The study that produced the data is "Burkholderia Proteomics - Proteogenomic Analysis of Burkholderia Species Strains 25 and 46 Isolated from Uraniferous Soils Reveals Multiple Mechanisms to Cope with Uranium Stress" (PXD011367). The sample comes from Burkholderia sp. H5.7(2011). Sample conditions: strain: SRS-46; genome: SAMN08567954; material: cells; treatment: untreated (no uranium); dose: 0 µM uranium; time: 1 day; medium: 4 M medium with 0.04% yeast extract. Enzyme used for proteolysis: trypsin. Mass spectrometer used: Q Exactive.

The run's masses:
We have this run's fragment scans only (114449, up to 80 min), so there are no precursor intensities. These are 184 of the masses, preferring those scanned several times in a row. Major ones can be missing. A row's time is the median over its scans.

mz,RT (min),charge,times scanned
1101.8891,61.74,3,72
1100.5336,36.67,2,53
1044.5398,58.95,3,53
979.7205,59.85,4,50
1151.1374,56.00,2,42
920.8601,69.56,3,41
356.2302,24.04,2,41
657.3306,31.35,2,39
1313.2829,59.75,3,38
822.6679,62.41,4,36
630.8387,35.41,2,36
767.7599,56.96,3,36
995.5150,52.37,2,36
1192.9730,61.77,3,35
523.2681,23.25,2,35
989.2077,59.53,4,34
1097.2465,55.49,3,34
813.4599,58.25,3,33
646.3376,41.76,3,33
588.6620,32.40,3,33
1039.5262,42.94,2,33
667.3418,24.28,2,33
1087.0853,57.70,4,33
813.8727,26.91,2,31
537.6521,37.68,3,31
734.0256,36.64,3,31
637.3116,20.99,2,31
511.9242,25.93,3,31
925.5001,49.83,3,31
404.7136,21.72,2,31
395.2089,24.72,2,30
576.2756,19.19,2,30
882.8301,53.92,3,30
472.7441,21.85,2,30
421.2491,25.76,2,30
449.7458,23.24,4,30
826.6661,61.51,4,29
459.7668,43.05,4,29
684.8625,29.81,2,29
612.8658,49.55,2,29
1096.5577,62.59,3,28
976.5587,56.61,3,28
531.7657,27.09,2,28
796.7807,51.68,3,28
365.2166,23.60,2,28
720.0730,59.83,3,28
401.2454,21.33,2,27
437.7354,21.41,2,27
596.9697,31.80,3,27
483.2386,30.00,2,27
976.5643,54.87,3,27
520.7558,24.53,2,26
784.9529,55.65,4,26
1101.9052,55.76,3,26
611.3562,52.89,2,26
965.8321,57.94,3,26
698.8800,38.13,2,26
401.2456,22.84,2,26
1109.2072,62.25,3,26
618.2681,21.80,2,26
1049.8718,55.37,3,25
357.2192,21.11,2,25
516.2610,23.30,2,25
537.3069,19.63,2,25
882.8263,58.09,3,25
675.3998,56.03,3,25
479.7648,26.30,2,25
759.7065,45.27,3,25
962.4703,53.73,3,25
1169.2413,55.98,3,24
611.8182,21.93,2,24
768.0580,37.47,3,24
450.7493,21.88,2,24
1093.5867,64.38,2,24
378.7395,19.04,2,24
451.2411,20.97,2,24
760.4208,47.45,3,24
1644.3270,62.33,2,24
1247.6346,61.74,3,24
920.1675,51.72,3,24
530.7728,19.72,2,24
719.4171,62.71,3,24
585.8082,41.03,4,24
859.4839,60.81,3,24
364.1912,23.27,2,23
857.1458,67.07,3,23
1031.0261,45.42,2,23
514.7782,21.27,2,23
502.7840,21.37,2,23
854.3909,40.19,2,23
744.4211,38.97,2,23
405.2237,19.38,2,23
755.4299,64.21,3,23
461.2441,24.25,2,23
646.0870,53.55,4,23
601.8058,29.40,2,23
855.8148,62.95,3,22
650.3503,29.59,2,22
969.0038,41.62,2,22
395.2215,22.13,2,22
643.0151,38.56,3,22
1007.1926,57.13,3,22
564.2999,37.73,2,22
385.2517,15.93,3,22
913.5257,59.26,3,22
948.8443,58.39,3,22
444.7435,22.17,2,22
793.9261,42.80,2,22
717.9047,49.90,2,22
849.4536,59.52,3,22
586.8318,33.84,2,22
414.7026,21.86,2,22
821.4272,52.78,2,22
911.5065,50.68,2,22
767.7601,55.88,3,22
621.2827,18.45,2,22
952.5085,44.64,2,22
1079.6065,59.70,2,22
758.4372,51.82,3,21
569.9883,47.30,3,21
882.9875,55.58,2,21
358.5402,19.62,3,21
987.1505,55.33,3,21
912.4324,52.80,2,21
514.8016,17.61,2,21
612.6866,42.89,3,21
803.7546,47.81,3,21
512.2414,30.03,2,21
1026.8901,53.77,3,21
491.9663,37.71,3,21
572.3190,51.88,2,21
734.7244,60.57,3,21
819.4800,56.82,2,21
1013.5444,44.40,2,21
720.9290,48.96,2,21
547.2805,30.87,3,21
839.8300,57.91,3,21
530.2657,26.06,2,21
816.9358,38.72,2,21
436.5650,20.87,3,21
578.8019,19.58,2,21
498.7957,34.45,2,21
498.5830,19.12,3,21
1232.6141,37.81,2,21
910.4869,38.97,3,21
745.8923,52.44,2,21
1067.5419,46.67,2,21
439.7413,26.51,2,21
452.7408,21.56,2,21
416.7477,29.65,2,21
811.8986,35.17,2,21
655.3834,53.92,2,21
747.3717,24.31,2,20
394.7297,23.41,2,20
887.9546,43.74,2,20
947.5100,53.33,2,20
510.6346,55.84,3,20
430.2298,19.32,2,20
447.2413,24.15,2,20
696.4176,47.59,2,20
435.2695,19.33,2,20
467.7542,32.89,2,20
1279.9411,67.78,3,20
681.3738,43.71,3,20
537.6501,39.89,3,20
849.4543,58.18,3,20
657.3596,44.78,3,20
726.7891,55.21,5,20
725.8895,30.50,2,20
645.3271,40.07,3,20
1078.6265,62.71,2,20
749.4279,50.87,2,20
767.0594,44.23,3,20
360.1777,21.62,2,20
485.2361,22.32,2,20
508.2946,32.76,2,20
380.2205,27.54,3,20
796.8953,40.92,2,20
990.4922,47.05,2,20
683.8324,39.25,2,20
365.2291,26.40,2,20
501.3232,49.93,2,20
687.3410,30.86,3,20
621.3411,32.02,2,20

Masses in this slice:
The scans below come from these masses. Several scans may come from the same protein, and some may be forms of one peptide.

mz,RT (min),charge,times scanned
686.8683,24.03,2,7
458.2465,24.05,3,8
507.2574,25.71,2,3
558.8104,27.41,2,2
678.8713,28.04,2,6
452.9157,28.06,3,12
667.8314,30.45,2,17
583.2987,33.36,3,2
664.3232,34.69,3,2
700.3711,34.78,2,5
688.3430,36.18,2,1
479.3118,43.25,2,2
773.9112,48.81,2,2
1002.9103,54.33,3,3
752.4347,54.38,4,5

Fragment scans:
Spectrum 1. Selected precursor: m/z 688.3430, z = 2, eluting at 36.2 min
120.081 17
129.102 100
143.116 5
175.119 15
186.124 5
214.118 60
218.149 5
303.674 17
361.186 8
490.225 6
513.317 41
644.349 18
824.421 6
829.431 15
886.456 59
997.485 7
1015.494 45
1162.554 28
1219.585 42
Top hit: (+57.02)-VGFEGGQMPLQR
Confidence in the match: high
Matched peaks: 129.102 -> a(1), 214.118 -> b(2), 886.456 -> y(8), 1015.494 -> y(9), 1219.585 -> y(11), 513.317 -> y(4), 1162.554 -> y(10), 644.349 -> y(5), 120.081 -> immonium F, 829.431 -> y(7), 175.119 -> y(1), 361.186 -> b(3), 997.485 -> y(9)-18, 490.225 -> b(4), 186.124 -> a(2)

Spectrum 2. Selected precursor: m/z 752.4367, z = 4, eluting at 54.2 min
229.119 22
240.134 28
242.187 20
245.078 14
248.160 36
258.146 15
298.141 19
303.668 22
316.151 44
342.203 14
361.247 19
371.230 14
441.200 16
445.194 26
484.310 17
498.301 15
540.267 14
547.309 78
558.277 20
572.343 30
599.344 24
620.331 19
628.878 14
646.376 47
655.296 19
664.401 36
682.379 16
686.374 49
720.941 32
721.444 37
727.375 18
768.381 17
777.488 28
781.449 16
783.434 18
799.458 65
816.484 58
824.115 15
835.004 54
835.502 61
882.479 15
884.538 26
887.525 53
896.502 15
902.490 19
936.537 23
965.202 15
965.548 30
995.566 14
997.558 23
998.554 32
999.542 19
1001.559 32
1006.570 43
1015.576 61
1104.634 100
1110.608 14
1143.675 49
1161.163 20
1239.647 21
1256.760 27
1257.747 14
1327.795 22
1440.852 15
Top hit: LGDLEKLP(+15.99)VDEIDLLALKQAGLVGELTK
Confidence in the match: low
Matched peaks: 547.309 -> y(5), 799.458 -> y(8)-17, 1015.576 -> y(10), 835.502 -> y(16)(2+) iso1, 816.484 -> y(8), 835.004 -> y(16)(2+), 887.525 -> y(9), 1143.675 -> y(11), 646.376 -> y(6), 721.444 -> y(14)(2+) iso1, 248.160 -> y(2), 664.401 -> y(13)(2+), 998.554 -> y(10)-17, 720.941 -> y(14)(2+), 572.343 -> y(11)(2+), 777.488 -> y(15)(2+), 1256.760 -> y(12), 997.558 -> y(10)-18, 1327.795 -> y(13), 229.119 -> DL internal, 242.187 -> KL internal, 361.247 -> y(3), 727.375 -> b(13)(2+), 484.310 -> LEKL internal, 882.479 -> b(8), 965.202 -> y(27)(3+), 258.146 -> a(3), 1110.608 -> y(21)-18(2+), 371.230 -> y(7)-18(2+), 628.878 -> y(12)(2+), 245.078 -> DE internal, 342.203 -> IDL internal

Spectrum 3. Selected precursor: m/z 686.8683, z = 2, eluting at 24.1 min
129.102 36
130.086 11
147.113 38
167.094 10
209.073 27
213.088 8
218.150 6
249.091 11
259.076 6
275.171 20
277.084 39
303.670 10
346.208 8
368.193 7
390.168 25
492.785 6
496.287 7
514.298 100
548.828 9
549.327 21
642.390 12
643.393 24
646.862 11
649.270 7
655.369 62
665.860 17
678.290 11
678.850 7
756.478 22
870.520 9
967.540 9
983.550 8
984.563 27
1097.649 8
Top hit: M(+15.99)ELNNLKPAAGAK
Confidence in the match: very high
Matched peaks: 514.298 -> y(6), 277.084 -> b(2), 147.113 -> y(1), 129.102 -> y(1)-18, 390.168 -> b(3), 275.171 -> y(3), 642.390 -> y(7), 130.086 -> y(1)-17, 249.091 -> a(2), 548.828 -> y(11)(2+), 346.208 -> y(4), 983.550 -> y(10), 213.088 -> b(2)-64, 368.193 -> PAAGA internal, 259.076 -> b(2)-18, 218.150 -> y(2)

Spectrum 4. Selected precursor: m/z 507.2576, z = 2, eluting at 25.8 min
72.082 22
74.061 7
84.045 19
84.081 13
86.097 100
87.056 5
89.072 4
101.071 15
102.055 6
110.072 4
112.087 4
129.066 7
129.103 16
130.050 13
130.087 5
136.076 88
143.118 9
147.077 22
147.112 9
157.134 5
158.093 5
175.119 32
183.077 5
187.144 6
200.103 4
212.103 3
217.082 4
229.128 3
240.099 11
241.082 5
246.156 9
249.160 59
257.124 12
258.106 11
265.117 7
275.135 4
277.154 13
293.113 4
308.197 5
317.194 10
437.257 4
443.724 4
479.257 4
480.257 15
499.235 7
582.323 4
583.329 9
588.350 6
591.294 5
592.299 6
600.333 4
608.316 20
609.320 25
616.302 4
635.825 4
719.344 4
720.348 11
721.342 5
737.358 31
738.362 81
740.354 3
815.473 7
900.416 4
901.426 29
Top hit: not identified

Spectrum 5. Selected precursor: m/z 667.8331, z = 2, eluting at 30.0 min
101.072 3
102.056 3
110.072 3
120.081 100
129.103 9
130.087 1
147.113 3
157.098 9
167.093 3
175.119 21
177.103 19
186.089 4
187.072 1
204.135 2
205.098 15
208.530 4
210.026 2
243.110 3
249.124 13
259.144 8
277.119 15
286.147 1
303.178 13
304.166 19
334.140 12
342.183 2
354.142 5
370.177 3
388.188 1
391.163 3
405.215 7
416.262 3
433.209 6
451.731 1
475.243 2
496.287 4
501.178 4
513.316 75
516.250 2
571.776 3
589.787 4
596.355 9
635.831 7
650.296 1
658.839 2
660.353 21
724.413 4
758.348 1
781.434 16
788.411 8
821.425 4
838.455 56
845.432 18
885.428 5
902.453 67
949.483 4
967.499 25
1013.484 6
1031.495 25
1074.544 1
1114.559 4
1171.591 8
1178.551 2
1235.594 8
Against scan 1, the neutral mass is about 41.02 Da lighter. The peaks in common include scan 1's y(1) and y(4). Moved by the same mass: that scan's y(7) to 788.411 (y(6) here), y(8) to 845.432 (y(7) here).
Top hit: VGFEGGQM(+15.99)PLQR
Confidence in the match: very high
Matched peaks: 120.081 -> immonium F, 513.316 -> y(4), 902.453 -> y(8), 838.455 -> y(8)-64, 967.499 -> y(9)-64, 1031.495 -> y(9), 660.353 -> y(5), 175.119 -> y(1), 177.103 -> GF-28 internal, 304.166 -> b(3), 845.432 -> y(7), 781.434 -> y(7)-64, 277.119 -> FE internal, 205.098 -> GF internal, 249.124 -> FE-28 internal, 303.178 -> y(2), 334.140 -> GFE internal, 129.103 -> a(2), 157.098 -> b(2), 596.355 -> y(5)-64, 1171.591 -> y(11)-64, 1235.594 -> y(11), 788.411 -> y(6), 405.215 -> a(4), 635.831 -> precursor-64(2+), 433.209 -> b(4), 1013.484 -> y(9)-18, 885.428 -> y(8)-17, 724.413 -> y(6)-64, 186.089 -> GQ internal, 589.787 -> y(10)(2+), 496.287 -> y(4)-17, 1114.559 -> y(10)-64, 243.110 -> GGQ internal, 101.072 -> immonium Q, 416.262 -> y(3), 102.056 -> immonium E, 391.163 -> GFEG internal, 516.250 -> y(9)(2+), 758.348 -> b(8)-64, 187.072 -> EG internal, 451.731 -> y(8)(2+)

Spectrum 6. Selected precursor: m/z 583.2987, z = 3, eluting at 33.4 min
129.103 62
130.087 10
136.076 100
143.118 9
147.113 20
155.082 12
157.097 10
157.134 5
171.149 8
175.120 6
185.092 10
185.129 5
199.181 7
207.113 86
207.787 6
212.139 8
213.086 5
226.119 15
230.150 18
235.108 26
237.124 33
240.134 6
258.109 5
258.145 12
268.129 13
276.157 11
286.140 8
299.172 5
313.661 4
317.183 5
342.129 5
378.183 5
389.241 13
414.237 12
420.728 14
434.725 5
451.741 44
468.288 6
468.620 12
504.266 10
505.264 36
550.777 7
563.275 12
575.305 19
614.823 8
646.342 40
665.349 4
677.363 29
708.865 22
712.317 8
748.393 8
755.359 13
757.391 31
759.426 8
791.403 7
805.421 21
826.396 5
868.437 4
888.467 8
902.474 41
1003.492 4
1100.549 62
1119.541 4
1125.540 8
Top hit: none found

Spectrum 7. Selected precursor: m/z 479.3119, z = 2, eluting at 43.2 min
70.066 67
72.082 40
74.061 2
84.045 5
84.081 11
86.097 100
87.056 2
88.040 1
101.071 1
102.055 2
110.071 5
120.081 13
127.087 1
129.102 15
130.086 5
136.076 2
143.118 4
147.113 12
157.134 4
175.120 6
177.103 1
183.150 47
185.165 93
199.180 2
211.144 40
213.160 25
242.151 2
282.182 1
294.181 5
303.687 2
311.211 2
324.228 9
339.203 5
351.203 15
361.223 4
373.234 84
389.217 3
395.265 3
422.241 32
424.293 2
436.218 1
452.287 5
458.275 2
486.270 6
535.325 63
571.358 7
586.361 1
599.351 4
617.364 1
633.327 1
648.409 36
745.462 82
Top hit: LVPLIAGFK
Confidence in the match: very high
Matched peaks: 86.097 -> immonium L/I, 185.165 -> a(2), 373.234 -> y(7)(2+), 745.462 -> y(7), 70.066 -> immonium P, 535.325 -> y(5), 183.150 -> PL-28 internal, 72.082 -> immonium V, 211.144 -> PL internal, 648.409 -> y(6), 422.241 -> y(4), 213.160 -> b(2), 351.203 -> y(3), 129.102 -> y(1)-18, 120.081 -> immonium F, 147.113 -> y(1), 84.081 -> immonium K-17, 324.228 -> PLI internal, 452.287 -> PLIAG internal, 130.086 -> y(1)-17, 294.181 -> y(2), 599.351 -> PLIAGF internal, 389.217 -> IAGF internal, 395.265 -> PLIA internal, 242.151 -> IAG internal

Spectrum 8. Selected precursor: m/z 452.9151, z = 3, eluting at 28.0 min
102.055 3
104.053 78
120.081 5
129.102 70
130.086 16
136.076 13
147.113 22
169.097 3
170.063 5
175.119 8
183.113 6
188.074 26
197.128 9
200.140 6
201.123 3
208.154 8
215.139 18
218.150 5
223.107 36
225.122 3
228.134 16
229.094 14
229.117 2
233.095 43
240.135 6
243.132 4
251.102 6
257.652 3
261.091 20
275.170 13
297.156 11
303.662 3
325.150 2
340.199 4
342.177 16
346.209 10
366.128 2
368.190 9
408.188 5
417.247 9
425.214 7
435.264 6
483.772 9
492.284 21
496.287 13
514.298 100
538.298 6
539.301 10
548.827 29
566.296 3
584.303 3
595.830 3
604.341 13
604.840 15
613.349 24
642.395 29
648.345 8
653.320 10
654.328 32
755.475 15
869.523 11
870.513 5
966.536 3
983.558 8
Compared with scan 3, the neutral mass is about 16.00 Da lighter. Shared peaks include that scan's y(1), y(2), y(3), y(4), y(6), y(7), y(10) and y(11)(2+). Shifted by that mass: that scan's b(2) to 261.091.
Top hit: MELNNLKPAAGAK
Confidence in the match: very high
Matched peaks: 514.298 -> y(6), 104.053 -> immonium M, 129.102 -> y(1)-18, 233.095 -> a(2), 642.395 -> y(7), 548.827 -> y(11)(2+), 613.349 -> y(12)(2+), 147.113 -> y(1), 492.284 -> y(10)(2+), 261.091 -> b(2), 215.139 -> EL-28 internal, 342.177 -> LNN internal, 130.086 -> y(1)-17, 228.134 -> LN internal, 604.840 -> y(12)-17(2+), 755.475 -> y(8), 229.094 -> NN internal, 275.170 -> y(3), 604.341 -> y(12)-18(2+), 869.523 -> y(9), 297.156 -> PAAG internal, 346.209 -> y(4), 368.190 -> PAAGA internal, 483.772 -> y(10)-17(2+), 417.247 -> y(5), 983.558 -> y(10), 435.264 -> y(9)(2+), 200.140 -> y(2)-18, 240.135 -> PAA internal, 218.150 -> y(2), 243.132 -> EL internal, 169.097 -> PA internal, 257.652 -> y(6)(2+), 201.123 -> y(2)-17, 102.055 -> immonium E, 225.122 -> EL-18 internal, 966.536 -> y(10)-17

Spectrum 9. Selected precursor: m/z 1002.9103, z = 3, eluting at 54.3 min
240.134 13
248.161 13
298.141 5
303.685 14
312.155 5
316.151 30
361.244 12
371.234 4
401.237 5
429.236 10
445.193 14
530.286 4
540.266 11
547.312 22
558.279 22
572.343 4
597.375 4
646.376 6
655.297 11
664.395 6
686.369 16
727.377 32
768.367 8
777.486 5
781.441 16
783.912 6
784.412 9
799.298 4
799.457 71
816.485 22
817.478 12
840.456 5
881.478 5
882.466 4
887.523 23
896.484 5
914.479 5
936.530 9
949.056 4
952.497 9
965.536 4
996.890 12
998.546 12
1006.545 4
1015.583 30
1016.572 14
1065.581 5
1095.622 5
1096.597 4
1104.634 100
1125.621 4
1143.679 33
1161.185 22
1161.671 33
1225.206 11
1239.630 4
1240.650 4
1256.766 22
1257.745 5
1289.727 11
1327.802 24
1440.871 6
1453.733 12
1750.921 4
Top hit: LGDLEKLP(+15.99)VDEIDLLALKQAGLVGELTK
Confidence in the match: very low
Matched peaks: 799.457 -> y(8)-17, 1143.679 -> y(11), 727.377 -> b(13)(2+), 1015.583 -> y(10), 1327.802 -> y(13), 887.523 -> y(9), 547.312 -> y(5), 816.485 -> y(8), 1256.766 -> y(12), 248.161 -> y(2), 1453.733 -> b(13), 361.244 -> y(3), 998.546 -> y(10)-17, 996.890 -> precursor-18(3+), 784.412 -> b(14)(2+) iso1, 664.395 -> y(13)(2+), 646.376 -> y(6), 1440.871 -> y(14), 783.912 -> b(14)(2+), 777.486 -> y(15)(2+), 840.456 -> b(15)(2+), 572.343 -> y(11)(2+), 371.234 -> y(7)-18(2+), 1096.597 -> b(10), 1750.921 -> b(16), 530.286 -> y(5)-17

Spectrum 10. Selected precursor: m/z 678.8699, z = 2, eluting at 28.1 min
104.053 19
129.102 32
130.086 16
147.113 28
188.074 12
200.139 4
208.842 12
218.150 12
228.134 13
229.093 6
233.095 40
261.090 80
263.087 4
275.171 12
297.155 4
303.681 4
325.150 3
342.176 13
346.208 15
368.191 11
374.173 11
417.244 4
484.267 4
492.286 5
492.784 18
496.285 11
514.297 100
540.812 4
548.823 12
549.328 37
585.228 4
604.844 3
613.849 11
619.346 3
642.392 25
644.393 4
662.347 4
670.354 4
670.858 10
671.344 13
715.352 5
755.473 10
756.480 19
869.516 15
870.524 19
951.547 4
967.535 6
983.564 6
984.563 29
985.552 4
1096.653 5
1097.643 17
The same neutral mass as scan 8, in a different charge state and at about the same time. Shared peaks include scan 8's y(5), y(6), y(7), y(8), y(9), y(10), y(10)(2+) and y(11)(2+).
Top hit: MELNNLKPAAGAK
Confidence in the match: very high
Matched peaks: 514.297 -> y(6), 261.090 -> b(2), 233.095 -> a(2), 129.102 -> y(1)-18, 147.113 -> y(1), 642.392 -> y(7), 104.053 -> immonium M, 130.086 -> y(1)-17, 346.208 -> y(4), 869.516 -> y(9), 342.176 -> LNN internal, 228.134 -> LN internal, 218.150 -> y(2), 548.823 -> y(11)(2+), 275.171 -> y(3), 368.191 -> PAAGA internal, 374.173 -> b(3), 755.473 -> y(8), 983.564 -> y(10), 229.093 -> NN internal, 492.286 -> y(10)(2+), 715.352 -> b(6), 1096.653 -> y(11), 200.139 -> y(2)-18, 297.155 -> PAAG internal, 670.354 -> precursor-17(2+), 585.228 -> b(5)-17, 417.244 -> y(5)

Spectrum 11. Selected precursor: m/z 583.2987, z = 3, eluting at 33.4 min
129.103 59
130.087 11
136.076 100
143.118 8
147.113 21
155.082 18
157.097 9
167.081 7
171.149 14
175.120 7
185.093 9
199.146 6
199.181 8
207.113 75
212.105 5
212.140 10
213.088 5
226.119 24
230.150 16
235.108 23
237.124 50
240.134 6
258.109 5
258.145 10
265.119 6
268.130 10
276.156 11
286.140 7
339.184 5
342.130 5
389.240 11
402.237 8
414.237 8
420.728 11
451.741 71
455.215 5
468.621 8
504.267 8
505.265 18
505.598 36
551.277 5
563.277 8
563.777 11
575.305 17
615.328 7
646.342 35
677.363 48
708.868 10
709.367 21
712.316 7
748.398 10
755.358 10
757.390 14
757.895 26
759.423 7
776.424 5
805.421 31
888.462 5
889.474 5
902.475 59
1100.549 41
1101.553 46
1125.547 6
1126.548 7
Top hit: unidentified

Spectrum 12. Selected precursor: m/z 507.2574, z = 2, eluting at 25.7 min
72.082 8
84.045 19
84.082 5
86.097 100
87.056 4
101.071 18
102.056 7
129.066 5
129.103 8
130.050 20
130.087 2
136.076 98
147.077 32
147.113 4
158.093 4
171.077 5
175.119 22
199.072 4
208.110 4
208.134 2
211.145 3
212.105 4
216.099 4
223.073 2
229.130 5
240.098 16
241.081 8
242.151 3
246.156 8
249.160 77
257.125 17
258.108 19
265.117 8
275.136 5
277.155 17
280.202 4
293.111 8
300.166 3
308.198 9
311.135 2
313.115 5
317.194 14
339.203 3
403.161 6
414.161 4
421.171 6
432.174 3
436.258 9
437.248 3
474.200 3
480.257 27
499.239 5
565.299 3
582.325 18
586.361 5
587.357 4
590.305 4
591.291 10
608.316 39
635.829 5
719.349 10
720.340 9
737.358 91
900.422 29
Top hit: none found

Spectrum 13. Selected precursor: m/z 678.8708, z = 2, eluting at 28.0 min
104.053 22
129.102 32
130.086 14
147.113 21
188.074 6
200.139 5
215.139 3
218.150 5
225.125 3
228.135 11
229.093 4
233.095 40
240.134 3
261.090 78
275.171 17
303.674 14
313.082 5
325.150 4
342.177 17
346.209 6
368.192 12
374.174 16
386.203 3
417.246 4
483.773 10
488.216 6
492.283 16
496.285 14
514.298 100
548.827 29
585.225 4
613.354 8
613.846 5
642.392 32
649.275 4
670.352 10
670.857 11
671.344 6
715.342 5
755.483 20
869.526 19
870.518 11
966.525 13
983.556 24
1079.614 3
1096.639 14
The same precursor as scan 10 and at about the same time. Recurring here: that scan's y(6), y(7), y(8), y(9), y(10), y(10)(2+), y(11) and y(11)(2+).
Top hit: MELNNLKPAAGAK
Confidence in the match: very high
Matched peaks: 514.298 -> y(6), 261.090 -> b(2), 233.095 -> a(2), 129.102 -> y(1)-18, 642.392 -> y(7), 548.827 -> y(11)(2+), 983.556 -> y(10), 104.053 -> immonium M, 147.113 -> y(1), 755.483 -> y(8), 869.526 -> y(9), 275.171 -> y(3), 342.177 -> LNN internal, 374.174 -> b(3), 492.283 -> y(10)(2+), 1096.639 -> y(11), 130.086 -> y(1)-17, 966.525 -> y(10)-17, 368.192 -> PAAGA internal, 670.857 -> precursor-17(2+) iso1, 228.135 -> LN internal, 670.352 -> precursor-17(2+), 483.773 -> y(10)-17(2+), 613.354 -> y(12)(2+), 346.209 -> y(4), 488.216 -> b(4), 200.139 -> y(2)-18, 218.150 -> y(2), 715.342 -> b(6), 229.093 -> NN internal, 417.246 -> y(5), 585.225 -> b(5)-17, 1079.614 -> y(11)-17, 240.134 -> PAA internal

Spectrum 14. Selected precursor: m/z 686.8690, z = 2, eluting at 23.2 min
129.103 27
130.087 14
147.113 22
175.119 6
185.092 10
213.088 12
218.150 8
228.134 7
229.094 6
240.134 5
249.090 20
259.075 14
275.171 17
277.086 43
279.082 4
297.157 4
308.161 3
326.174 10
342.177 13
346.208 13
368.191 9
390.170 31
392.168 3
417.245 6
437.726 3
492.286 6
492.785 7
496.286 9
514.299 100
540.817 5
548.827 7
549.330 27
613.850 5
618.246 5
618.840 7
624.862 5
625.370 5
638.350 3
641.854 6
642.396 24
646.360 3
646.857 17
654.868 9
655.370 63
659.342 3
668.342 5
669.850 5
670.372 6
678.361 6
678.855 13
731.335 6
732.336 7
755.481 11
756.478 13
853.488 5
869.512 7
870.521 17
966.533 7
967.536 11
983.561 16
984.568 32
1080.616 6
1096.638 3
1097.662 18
Same precursor as scan 3. Recurring here: that scan's y(1), y(2), y(3), y(4), y(6), y(7), y(10) and y(11)(2+).
Top hit: M(+15.99)ELNNLKPAAGAK
Confidence in the match: very high
Matched peaks: 514.299 -> y(6), 277.086 -> b(2), 390.170 -> b(3), 129.103 -> y(1)-18, 642.396 -> y(7), 147.113 -> y(1), 249.090 -> a(2), 275.171 -> y(3), 983.561 -> y(10), 130.087 -> y(1)-17, 259.075 -> b(2)-18, 346.208 -> y(4), 342.177 -> LNN internal, 213.088 -> b(2)-64, 755.481 -> y(8), 326.174 -> b(3)-64, 368.191 -> PAAGA internal, 654.868 -> precursor-64(2+), 218.150 -> y(2), 869.512 -> y(9), 548.827 -> y(11)(2+), 228.134 -> LN internal, 492.785 -> y(10)(2+) iso1, 966.533 -> y(10)-17, 492.286 -> y(10)(2+), 731.335 -> b(6), 417.245 -> y(5), 229.094 -> NN internal, 678.361 -> precursor-17(2+), 240.134 -> PAA internal, 625.370 -> y(7)-17, 297.157 -> PAAG internal, 1096.638 -> y(11)

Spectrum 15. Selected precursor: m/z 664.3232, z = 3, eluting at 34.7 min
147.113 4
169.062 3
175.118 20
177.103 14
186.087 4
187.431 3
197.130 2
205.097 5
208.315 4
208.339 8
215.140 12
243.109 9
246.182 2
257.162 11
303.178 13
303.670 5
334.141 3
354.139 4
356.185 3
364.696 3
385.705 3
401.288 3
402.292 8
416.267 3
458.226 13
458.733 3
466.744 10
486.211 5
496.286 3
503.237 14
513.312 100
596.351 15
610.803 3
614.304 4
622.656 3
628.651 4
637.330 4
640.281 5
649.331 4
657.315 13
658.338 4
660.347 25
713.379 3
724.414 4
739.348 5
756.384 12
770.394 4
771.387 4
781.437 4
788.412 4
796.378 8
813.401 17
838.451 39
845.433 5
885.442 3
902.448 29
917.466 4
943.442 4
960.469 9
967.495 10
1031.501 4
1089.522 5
Top hit: unidentified

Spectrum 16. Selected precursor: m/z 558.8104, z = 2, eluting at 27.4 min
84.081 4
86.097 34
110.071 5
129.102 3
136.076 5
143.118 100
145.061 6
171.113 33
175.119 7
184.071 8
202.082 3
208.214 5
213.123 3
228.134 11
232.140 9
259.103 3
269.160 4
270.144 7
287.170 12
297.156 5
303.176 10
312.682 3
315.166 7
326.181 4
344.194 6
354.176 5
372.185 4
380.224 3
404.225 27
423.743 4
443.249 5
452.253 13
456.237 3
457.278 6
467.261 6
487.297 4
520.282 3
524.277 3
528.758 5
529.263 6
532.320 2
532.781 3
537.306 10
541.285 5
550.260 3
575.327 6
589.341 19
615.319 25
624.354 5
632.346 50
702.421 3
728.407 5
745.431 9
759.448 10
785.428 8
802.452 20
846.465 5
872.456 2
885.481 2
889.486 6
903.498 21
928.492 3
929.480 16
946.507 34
Top hit: GIGSGLGK(+43.01)TAGR
Confidence in the match: high
Matched peaks: 143.118 -> a(2), 632.346 -> y(6), 946.507 -> y(10), 86.097 -> immonium L/I, 171.113 -> b(2), 404.225 -> y(4), 615.319 -> y(6)-17, 802.452 -> y(8), 929.480 -> y(10)-17, 287.170 -> a(4), 228.134 -> b(3), 303.176 -> y(3), 232.140 -> y(2), 745.431 -> y(7), 785.428 -> y(8)-17, 184.071 -> GSG-18 internal, 175.119 -> y(1), 315.166 -> b(4), 145.061 -> GS internal, 344.194 -> a(5), 575.327 -> y(5), 889.486 -> y(9), 467.261 -> b(6)-18, 297.156 -> b(4)-18, 728.407 -> y(7)-17, 354.176 -> b(5)-18, 372.185 -> b(5), 928.492 -> y(10)-18, 202.082 -> GSG internal, 524.277 -> b(7)-18, 872.456 -> y(9)-17, 885.481 -> b(10)

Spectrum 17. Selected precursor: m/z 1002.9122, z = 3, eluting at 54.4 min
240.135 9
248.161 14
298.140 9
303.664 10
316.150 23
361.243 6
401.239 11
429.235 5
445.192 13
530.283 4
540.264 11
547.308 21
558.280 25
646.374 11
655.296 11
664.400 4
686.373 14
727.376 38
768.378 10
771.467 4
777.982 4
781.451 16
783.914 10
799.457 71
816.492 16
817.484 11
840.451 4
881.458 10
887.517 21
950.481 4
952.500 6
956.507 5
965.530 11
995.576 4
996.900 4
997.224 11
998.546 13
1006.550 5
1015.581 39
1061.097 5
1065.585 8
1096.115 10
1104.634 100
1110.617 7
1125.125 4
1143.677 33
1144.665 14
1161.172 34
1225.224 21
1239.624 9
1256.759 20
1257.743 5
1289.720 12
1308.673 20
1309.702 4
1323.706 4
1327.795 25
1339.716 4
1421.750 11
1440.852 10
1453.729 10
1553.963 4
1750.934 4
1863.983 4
Top hit: LGDLEKLP(+15.99)VDEIDLLALKQAGLVGELTK
Confidence in the match: very low
Matched peaks: 799.457 -> y(8)-17, 1015.581 -> y(10), 727.376 -> b(13)(2+), 1143.677 -> y(11), 1327.795 -> y(13), 547.308 -> y(5), 887.517 -> y(9), 1256.759 -> y(12), 816.492 -> y(8), 248.161 -> y(2), 998.546 -> y(10)-17, 646.374 -> y(6), 997.224 -> precursor-17(3+), 783.914 -> b(14)(2+), 1096.115 -> b(20)(2+), 1453.729 -> b(13), 1110.617 -> y(21)-18(2+), 361.243 -> y(3), 1750.934 -> b(16), 530.283 -> y(5)-17, 840.451 -> b(15)(2+), 1553.963 -> y(15), 664.400 -> y(13)(2+), 996.900 -> precursor-18(3+)

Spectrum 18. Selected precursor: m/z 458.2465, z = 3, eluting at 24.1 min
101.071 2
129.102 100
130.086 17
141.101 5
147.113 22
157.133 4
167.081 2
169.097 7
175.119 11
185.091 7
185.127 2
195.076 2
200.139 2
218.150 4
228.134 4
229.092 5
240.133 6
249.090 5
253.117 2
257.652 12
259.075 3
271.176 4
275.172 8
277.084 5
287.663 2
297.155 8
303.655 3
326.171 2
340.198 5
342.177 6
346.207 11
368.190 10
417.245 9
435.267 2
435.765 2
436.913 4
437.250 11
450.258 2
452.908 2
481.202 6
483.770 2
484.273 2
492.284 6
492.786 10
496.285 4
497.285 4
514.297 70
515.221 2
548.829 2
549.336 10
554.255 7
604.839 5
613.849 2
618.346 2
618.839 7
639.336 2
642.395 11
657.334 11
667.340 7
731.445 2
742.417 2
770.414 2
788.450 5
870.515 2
The same neutral mass as scan 3, at another charge and at about the same time. Recurring here: scan 3's b(2), y(1), y(2), y(3), y(4), y(6), y(7) and y(11)(2+).
Top hit: M(+15.99)ELNNLKPAAGAK
Confidence in the match: very high
Matched peaks: 129.102 -> y(1)-18, 514.297 -> y(6), 147.113 -> y(1), 130.086 -> y(1)-17, 257.652 -> y(6)(2+), 642.395 -> y(7), 346.207 -> y(4), 368.190 -> PAAGA internal, 417.245 -> y(5), 297.155 -> PAAG internal, 275.172 -> y(3), 554.255 -> b(5)-64, 667.340 -> b(6)-64, 240.133 -> PAA internal, 492.284 -> y(10)(2+), 342.177 -> LNN internal, 249.090 -> a(2), 604.839 -> y(12)-17(2+), 277.084 -> b(2), 218.150 -> y(2), 436.913 -> precursor-64(3+), 259.075 -> b(2)-18, 200.139 -> y(2)-18, 326.171 -> b(3)-64, 435.267 -> y(9)(2+), 484.273 -> y(10)-17(2+) iso1, 483.770 -> y(10)-17(2+), 548.829 -> y(11)(2+)

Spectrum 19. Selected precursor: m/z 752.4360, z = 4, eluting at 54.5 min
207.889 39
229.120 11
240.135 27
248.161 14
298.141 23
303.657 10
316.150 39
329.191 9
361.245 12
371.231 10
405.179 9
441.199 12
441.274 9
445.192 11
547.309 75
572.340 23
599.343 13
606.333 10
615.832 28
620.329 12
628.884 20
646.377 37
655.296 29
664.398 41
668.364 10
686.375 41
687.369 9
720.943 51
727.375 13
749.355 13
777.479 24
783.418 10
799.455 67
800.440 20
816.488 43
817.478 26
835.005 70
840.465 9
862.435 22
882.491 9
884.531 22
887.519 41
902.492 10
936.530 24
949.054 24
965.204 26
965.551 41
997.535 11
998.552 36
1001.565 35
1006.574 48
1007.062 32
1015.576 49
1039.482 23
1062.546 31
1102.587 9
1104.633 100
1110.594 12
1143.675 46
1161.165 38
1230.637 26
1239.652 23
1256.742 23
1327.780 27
Top hit: LGDLEKLP(+15.99)VDEIDLLALKQAGLVGELTK
Confidence in the match: low
Matched peaks: 547.309 -> y(5), 835.005 -> y(16)(2+), 799.455 -> y(8)-17, 720.943 -> y(14)(2+), 1015.576 -> y(10), 1143.675 -> y(11), 816.488 -> y(8), 887.519 -> y(9), 664.398 -> y(13)(2+), 646.377 -> y(6), 998.552 -> y(10)-17, 1327.780 -> y(13), 965.204 -> y(27)(3+), 777.479 -> y(15)(2+), 1256.742 -> y(12), 572.340 -> y(11)(2+), 628.884 -> y(12)(2+), 248.161 -> y(2), 727.375 -> b(13)(2+), 361.245 -> y(3), 229.120 -> DL internal, 371.231 -> y(7)-18(2+), 882.491 -> b(8), 840.465 -> b(15)(2+)

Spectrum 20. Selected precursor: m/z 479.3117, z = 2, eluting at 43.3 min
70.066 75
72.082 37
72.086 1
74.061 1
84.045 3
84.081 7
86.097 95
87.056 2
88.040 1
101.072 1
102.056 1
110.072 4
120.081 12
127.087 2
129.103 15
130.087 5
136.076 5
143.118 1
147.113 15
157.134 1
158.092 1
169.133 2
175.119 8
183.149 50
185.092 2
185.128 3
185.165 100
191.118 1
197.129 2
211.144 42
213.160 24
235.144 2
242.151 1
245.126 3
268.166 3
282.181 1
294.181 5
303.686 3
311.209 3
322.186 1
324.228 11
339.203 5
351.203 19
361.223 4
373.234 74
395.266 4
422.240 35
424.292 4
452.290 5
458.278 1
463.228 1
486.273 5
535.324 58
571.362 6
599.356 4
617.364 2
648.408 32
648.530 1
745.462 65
The same precursor as scan 7 and at about the same time. Recurring here: that scan's y(1), y(2), y(3), y(4), y(5), y(6), y(7) and y(7)(2+).
Top hit: LVPLIAGFK
Confidence in the match: very high
Matched peaks: 185.165 -> a(2), 86.097 -> immonium L/I, 70.066 -> immonium P, 373.234 -> y(7)(2+), 745.462 -> y(7), 535.324 -> y(5), 183.149 -> PL-28 internal, 211.144 -> PL internal, 72.082 -> immonium V, 422.240 -> y(4), 648.408 -> y(6), 213.160 -> b(2), 351.203 -> y(3), 147.113 -> y(1), 129.103 -> y(1)-18, 120.081 -> immonium F, 324.228 -> PLI internal, 84.081 -> immonium K-17, 452.290 -> PLIAG internal, 130.087 -> y(1)-17, 294.181 -> y(2), 395.266 -> PLIA internal, 599.356 -> PLIAGF internal, 268.166 -> y(5)(2+), 185.128 -> IA internal, 169.133 -> VP-28 internal, 197.129 -> VP internal, 157.134 -> IA-28 internal, 242.151 -> IAG internal

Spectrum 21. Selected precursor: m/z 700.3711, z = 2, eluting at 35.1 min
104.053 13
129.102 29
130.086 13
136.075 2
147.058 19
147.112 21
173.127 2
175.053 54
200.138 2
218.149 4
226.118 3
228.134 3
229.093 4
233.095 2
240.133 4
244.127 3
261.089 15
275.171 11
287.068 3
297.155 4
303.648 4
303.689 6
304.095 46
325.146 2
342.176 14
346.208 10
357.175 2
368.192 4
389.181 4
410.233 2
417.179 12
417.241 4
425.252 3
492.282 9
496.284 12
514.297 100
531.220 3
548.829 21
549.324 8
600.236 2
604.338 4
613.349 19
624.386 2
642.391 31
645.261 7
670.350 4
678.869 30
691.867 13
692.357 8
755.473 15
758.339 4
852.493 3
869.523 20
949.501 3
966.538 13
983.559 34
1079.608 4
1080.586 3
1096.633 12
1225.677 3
Relative to scan 13, this peptide measures about 43.00 Da heavier. Shared peaks include that scan's y(7), y(8), y(9), y(10), y(10)(2+), y(11), y(11)(2+) and y(12)(2+). Shifted by that mass: that scan's b(2) to 304.095, b(3) to 417.179, b(4) to 531.220, b(6) to 758.339.
Top hit: (+43.01)-MELNNLKPAAGAK
Confidence in the match: high
Matched peaks: 514.297 -> y(6), 175.053 -> b(1), 304.095 -> b(2), 983.559 -> y(10), 642.391 -> y(7), 129.102 -> y(1)-18, 147.112 -> y(1), 548.829 -> y(11)(2+), 869.523 -> y(9), 147.058 -> a(1), 613.349 -> y(12)(2+), 755.473 -> y(8), 342.176 -> LNN internal, 966.538 -> y(10)-17, 104.053 -> immonium M, 130.086 -> y(1)-17, 417.179 -> b(3), 1096.633 -> y(11), 275.171 -> y(3), 346.208 -> y(4), 492.282 -> y(10)(2+), 645.261 -> b(5), 1079.608 -> y(11)-17, 604.338 -> y(12)-18(2+), 368.192 -> PAAGA internal, 218.149 -> y(2), 297.155 -> PAAG internal, 229.093 -> NN internal, 389.181 -> a(3), 417.241 -> y(5), 758.339 -> b(6), 240.133 -> PAA internal, 228.134 -> LN internal, 1225.677 -> y(12), 531.220 -> b(4), 852.493 -> y(9)-17, 200.138 -> y(2)-18, 357.175 -> ELN internal

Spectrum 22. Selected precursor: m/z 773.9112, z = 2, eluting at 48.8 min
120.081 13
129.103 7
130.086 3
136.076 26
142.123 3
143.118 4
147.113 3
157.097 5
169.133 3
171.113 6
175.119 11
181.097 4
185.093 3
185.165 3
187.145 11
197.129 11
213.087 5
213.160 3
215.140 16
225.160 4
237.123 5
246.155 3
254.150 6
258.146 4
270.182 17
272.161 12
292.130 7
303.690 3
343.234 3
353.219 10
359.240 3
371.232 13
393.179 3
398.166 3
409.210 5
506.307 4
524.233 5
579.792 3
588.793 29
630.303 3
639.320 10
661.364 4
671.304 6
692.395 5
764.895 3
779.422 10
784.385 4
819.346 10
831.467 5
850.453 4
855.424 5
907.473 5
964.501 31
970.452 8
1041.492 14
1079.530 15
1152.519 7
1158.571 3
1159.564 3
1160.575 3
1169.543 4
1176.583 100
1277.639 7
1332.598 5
Top hit: none found

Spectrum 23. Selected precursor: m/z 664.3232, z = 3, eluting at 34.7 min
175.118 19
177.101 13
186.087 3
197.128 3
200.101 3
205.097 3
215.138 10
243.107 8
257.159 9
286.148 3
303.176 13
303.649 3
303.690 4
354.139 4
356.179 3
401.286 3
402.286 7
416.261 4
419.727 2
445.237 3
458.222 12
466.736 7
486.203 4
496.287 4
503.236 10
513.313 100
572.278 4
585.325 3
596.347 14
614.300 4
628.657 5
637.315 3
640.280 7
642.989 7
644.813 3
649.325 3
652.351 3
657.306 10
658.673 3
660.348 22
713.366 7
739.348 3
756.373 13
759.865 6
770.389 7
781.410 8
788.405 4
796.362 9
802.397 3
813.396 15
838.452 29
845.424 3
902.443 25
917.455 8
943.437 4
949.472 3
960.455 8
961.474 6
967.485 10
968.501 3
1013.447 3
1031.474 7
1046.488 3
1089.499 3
Top hit: no confident match

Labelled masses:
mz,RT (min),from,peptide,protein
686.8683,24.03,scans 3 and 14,M(+15.99)ELNNLKPAAGAK,rplO
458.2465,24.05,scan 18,M(+15.99)ELNNLKPAAGAK,rplO
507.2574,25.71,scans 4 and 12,not assigned,-
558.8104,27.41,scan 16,GIGSGLGK(+43.01)TAGR,rplO
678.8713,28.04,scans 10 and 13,MELNNLKPAAGAK,rplO
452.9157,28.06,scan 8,MELNNLKPAAGAK,rplO
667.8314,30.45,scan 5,VGFEGGQM(+15.99)PLQR,rplO
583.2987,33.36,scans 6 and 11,not assigned,-
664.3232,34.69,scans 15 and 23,not assigned,-
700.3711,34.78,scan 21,(+43.01)-MELNNLKPAAGAK,rplO
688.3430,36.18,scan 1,(+57.02)-VGFEGGQMPLQR,rplO
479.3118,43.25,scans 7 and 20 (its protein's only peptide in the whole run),LVPLIAGFK,LysR family transcriptional regulator (A0A1B4Q467) (rests on one peptide)
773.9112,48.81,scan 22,not assigned,-
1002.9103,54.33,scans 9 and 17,LGDLEKLP(+15.99)VDEIDLLALKQAGLVGELTK (only a guess),"a variant or close relative of rplO, if the peptide is right"
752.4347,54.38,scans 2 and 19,LGDLEKLP(+15.99)VDEIDLLALKQAGLVGELTK (uncertain),"a variant or close relative of rplO, if the peptide is right"

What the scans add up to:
- Scans 1, 3, 5, 8, 10, 13, 14, 16, 18 and 21: 3 peptides of Large ribosomal subunit protein uL15 (rplO, A0A118HJP9, Burkholderia ubonensis). These scans cover residues 1-13, 22-33 and 48-59 of its 144 residues. Scans 2, 9, 17 and 19 may belong here too.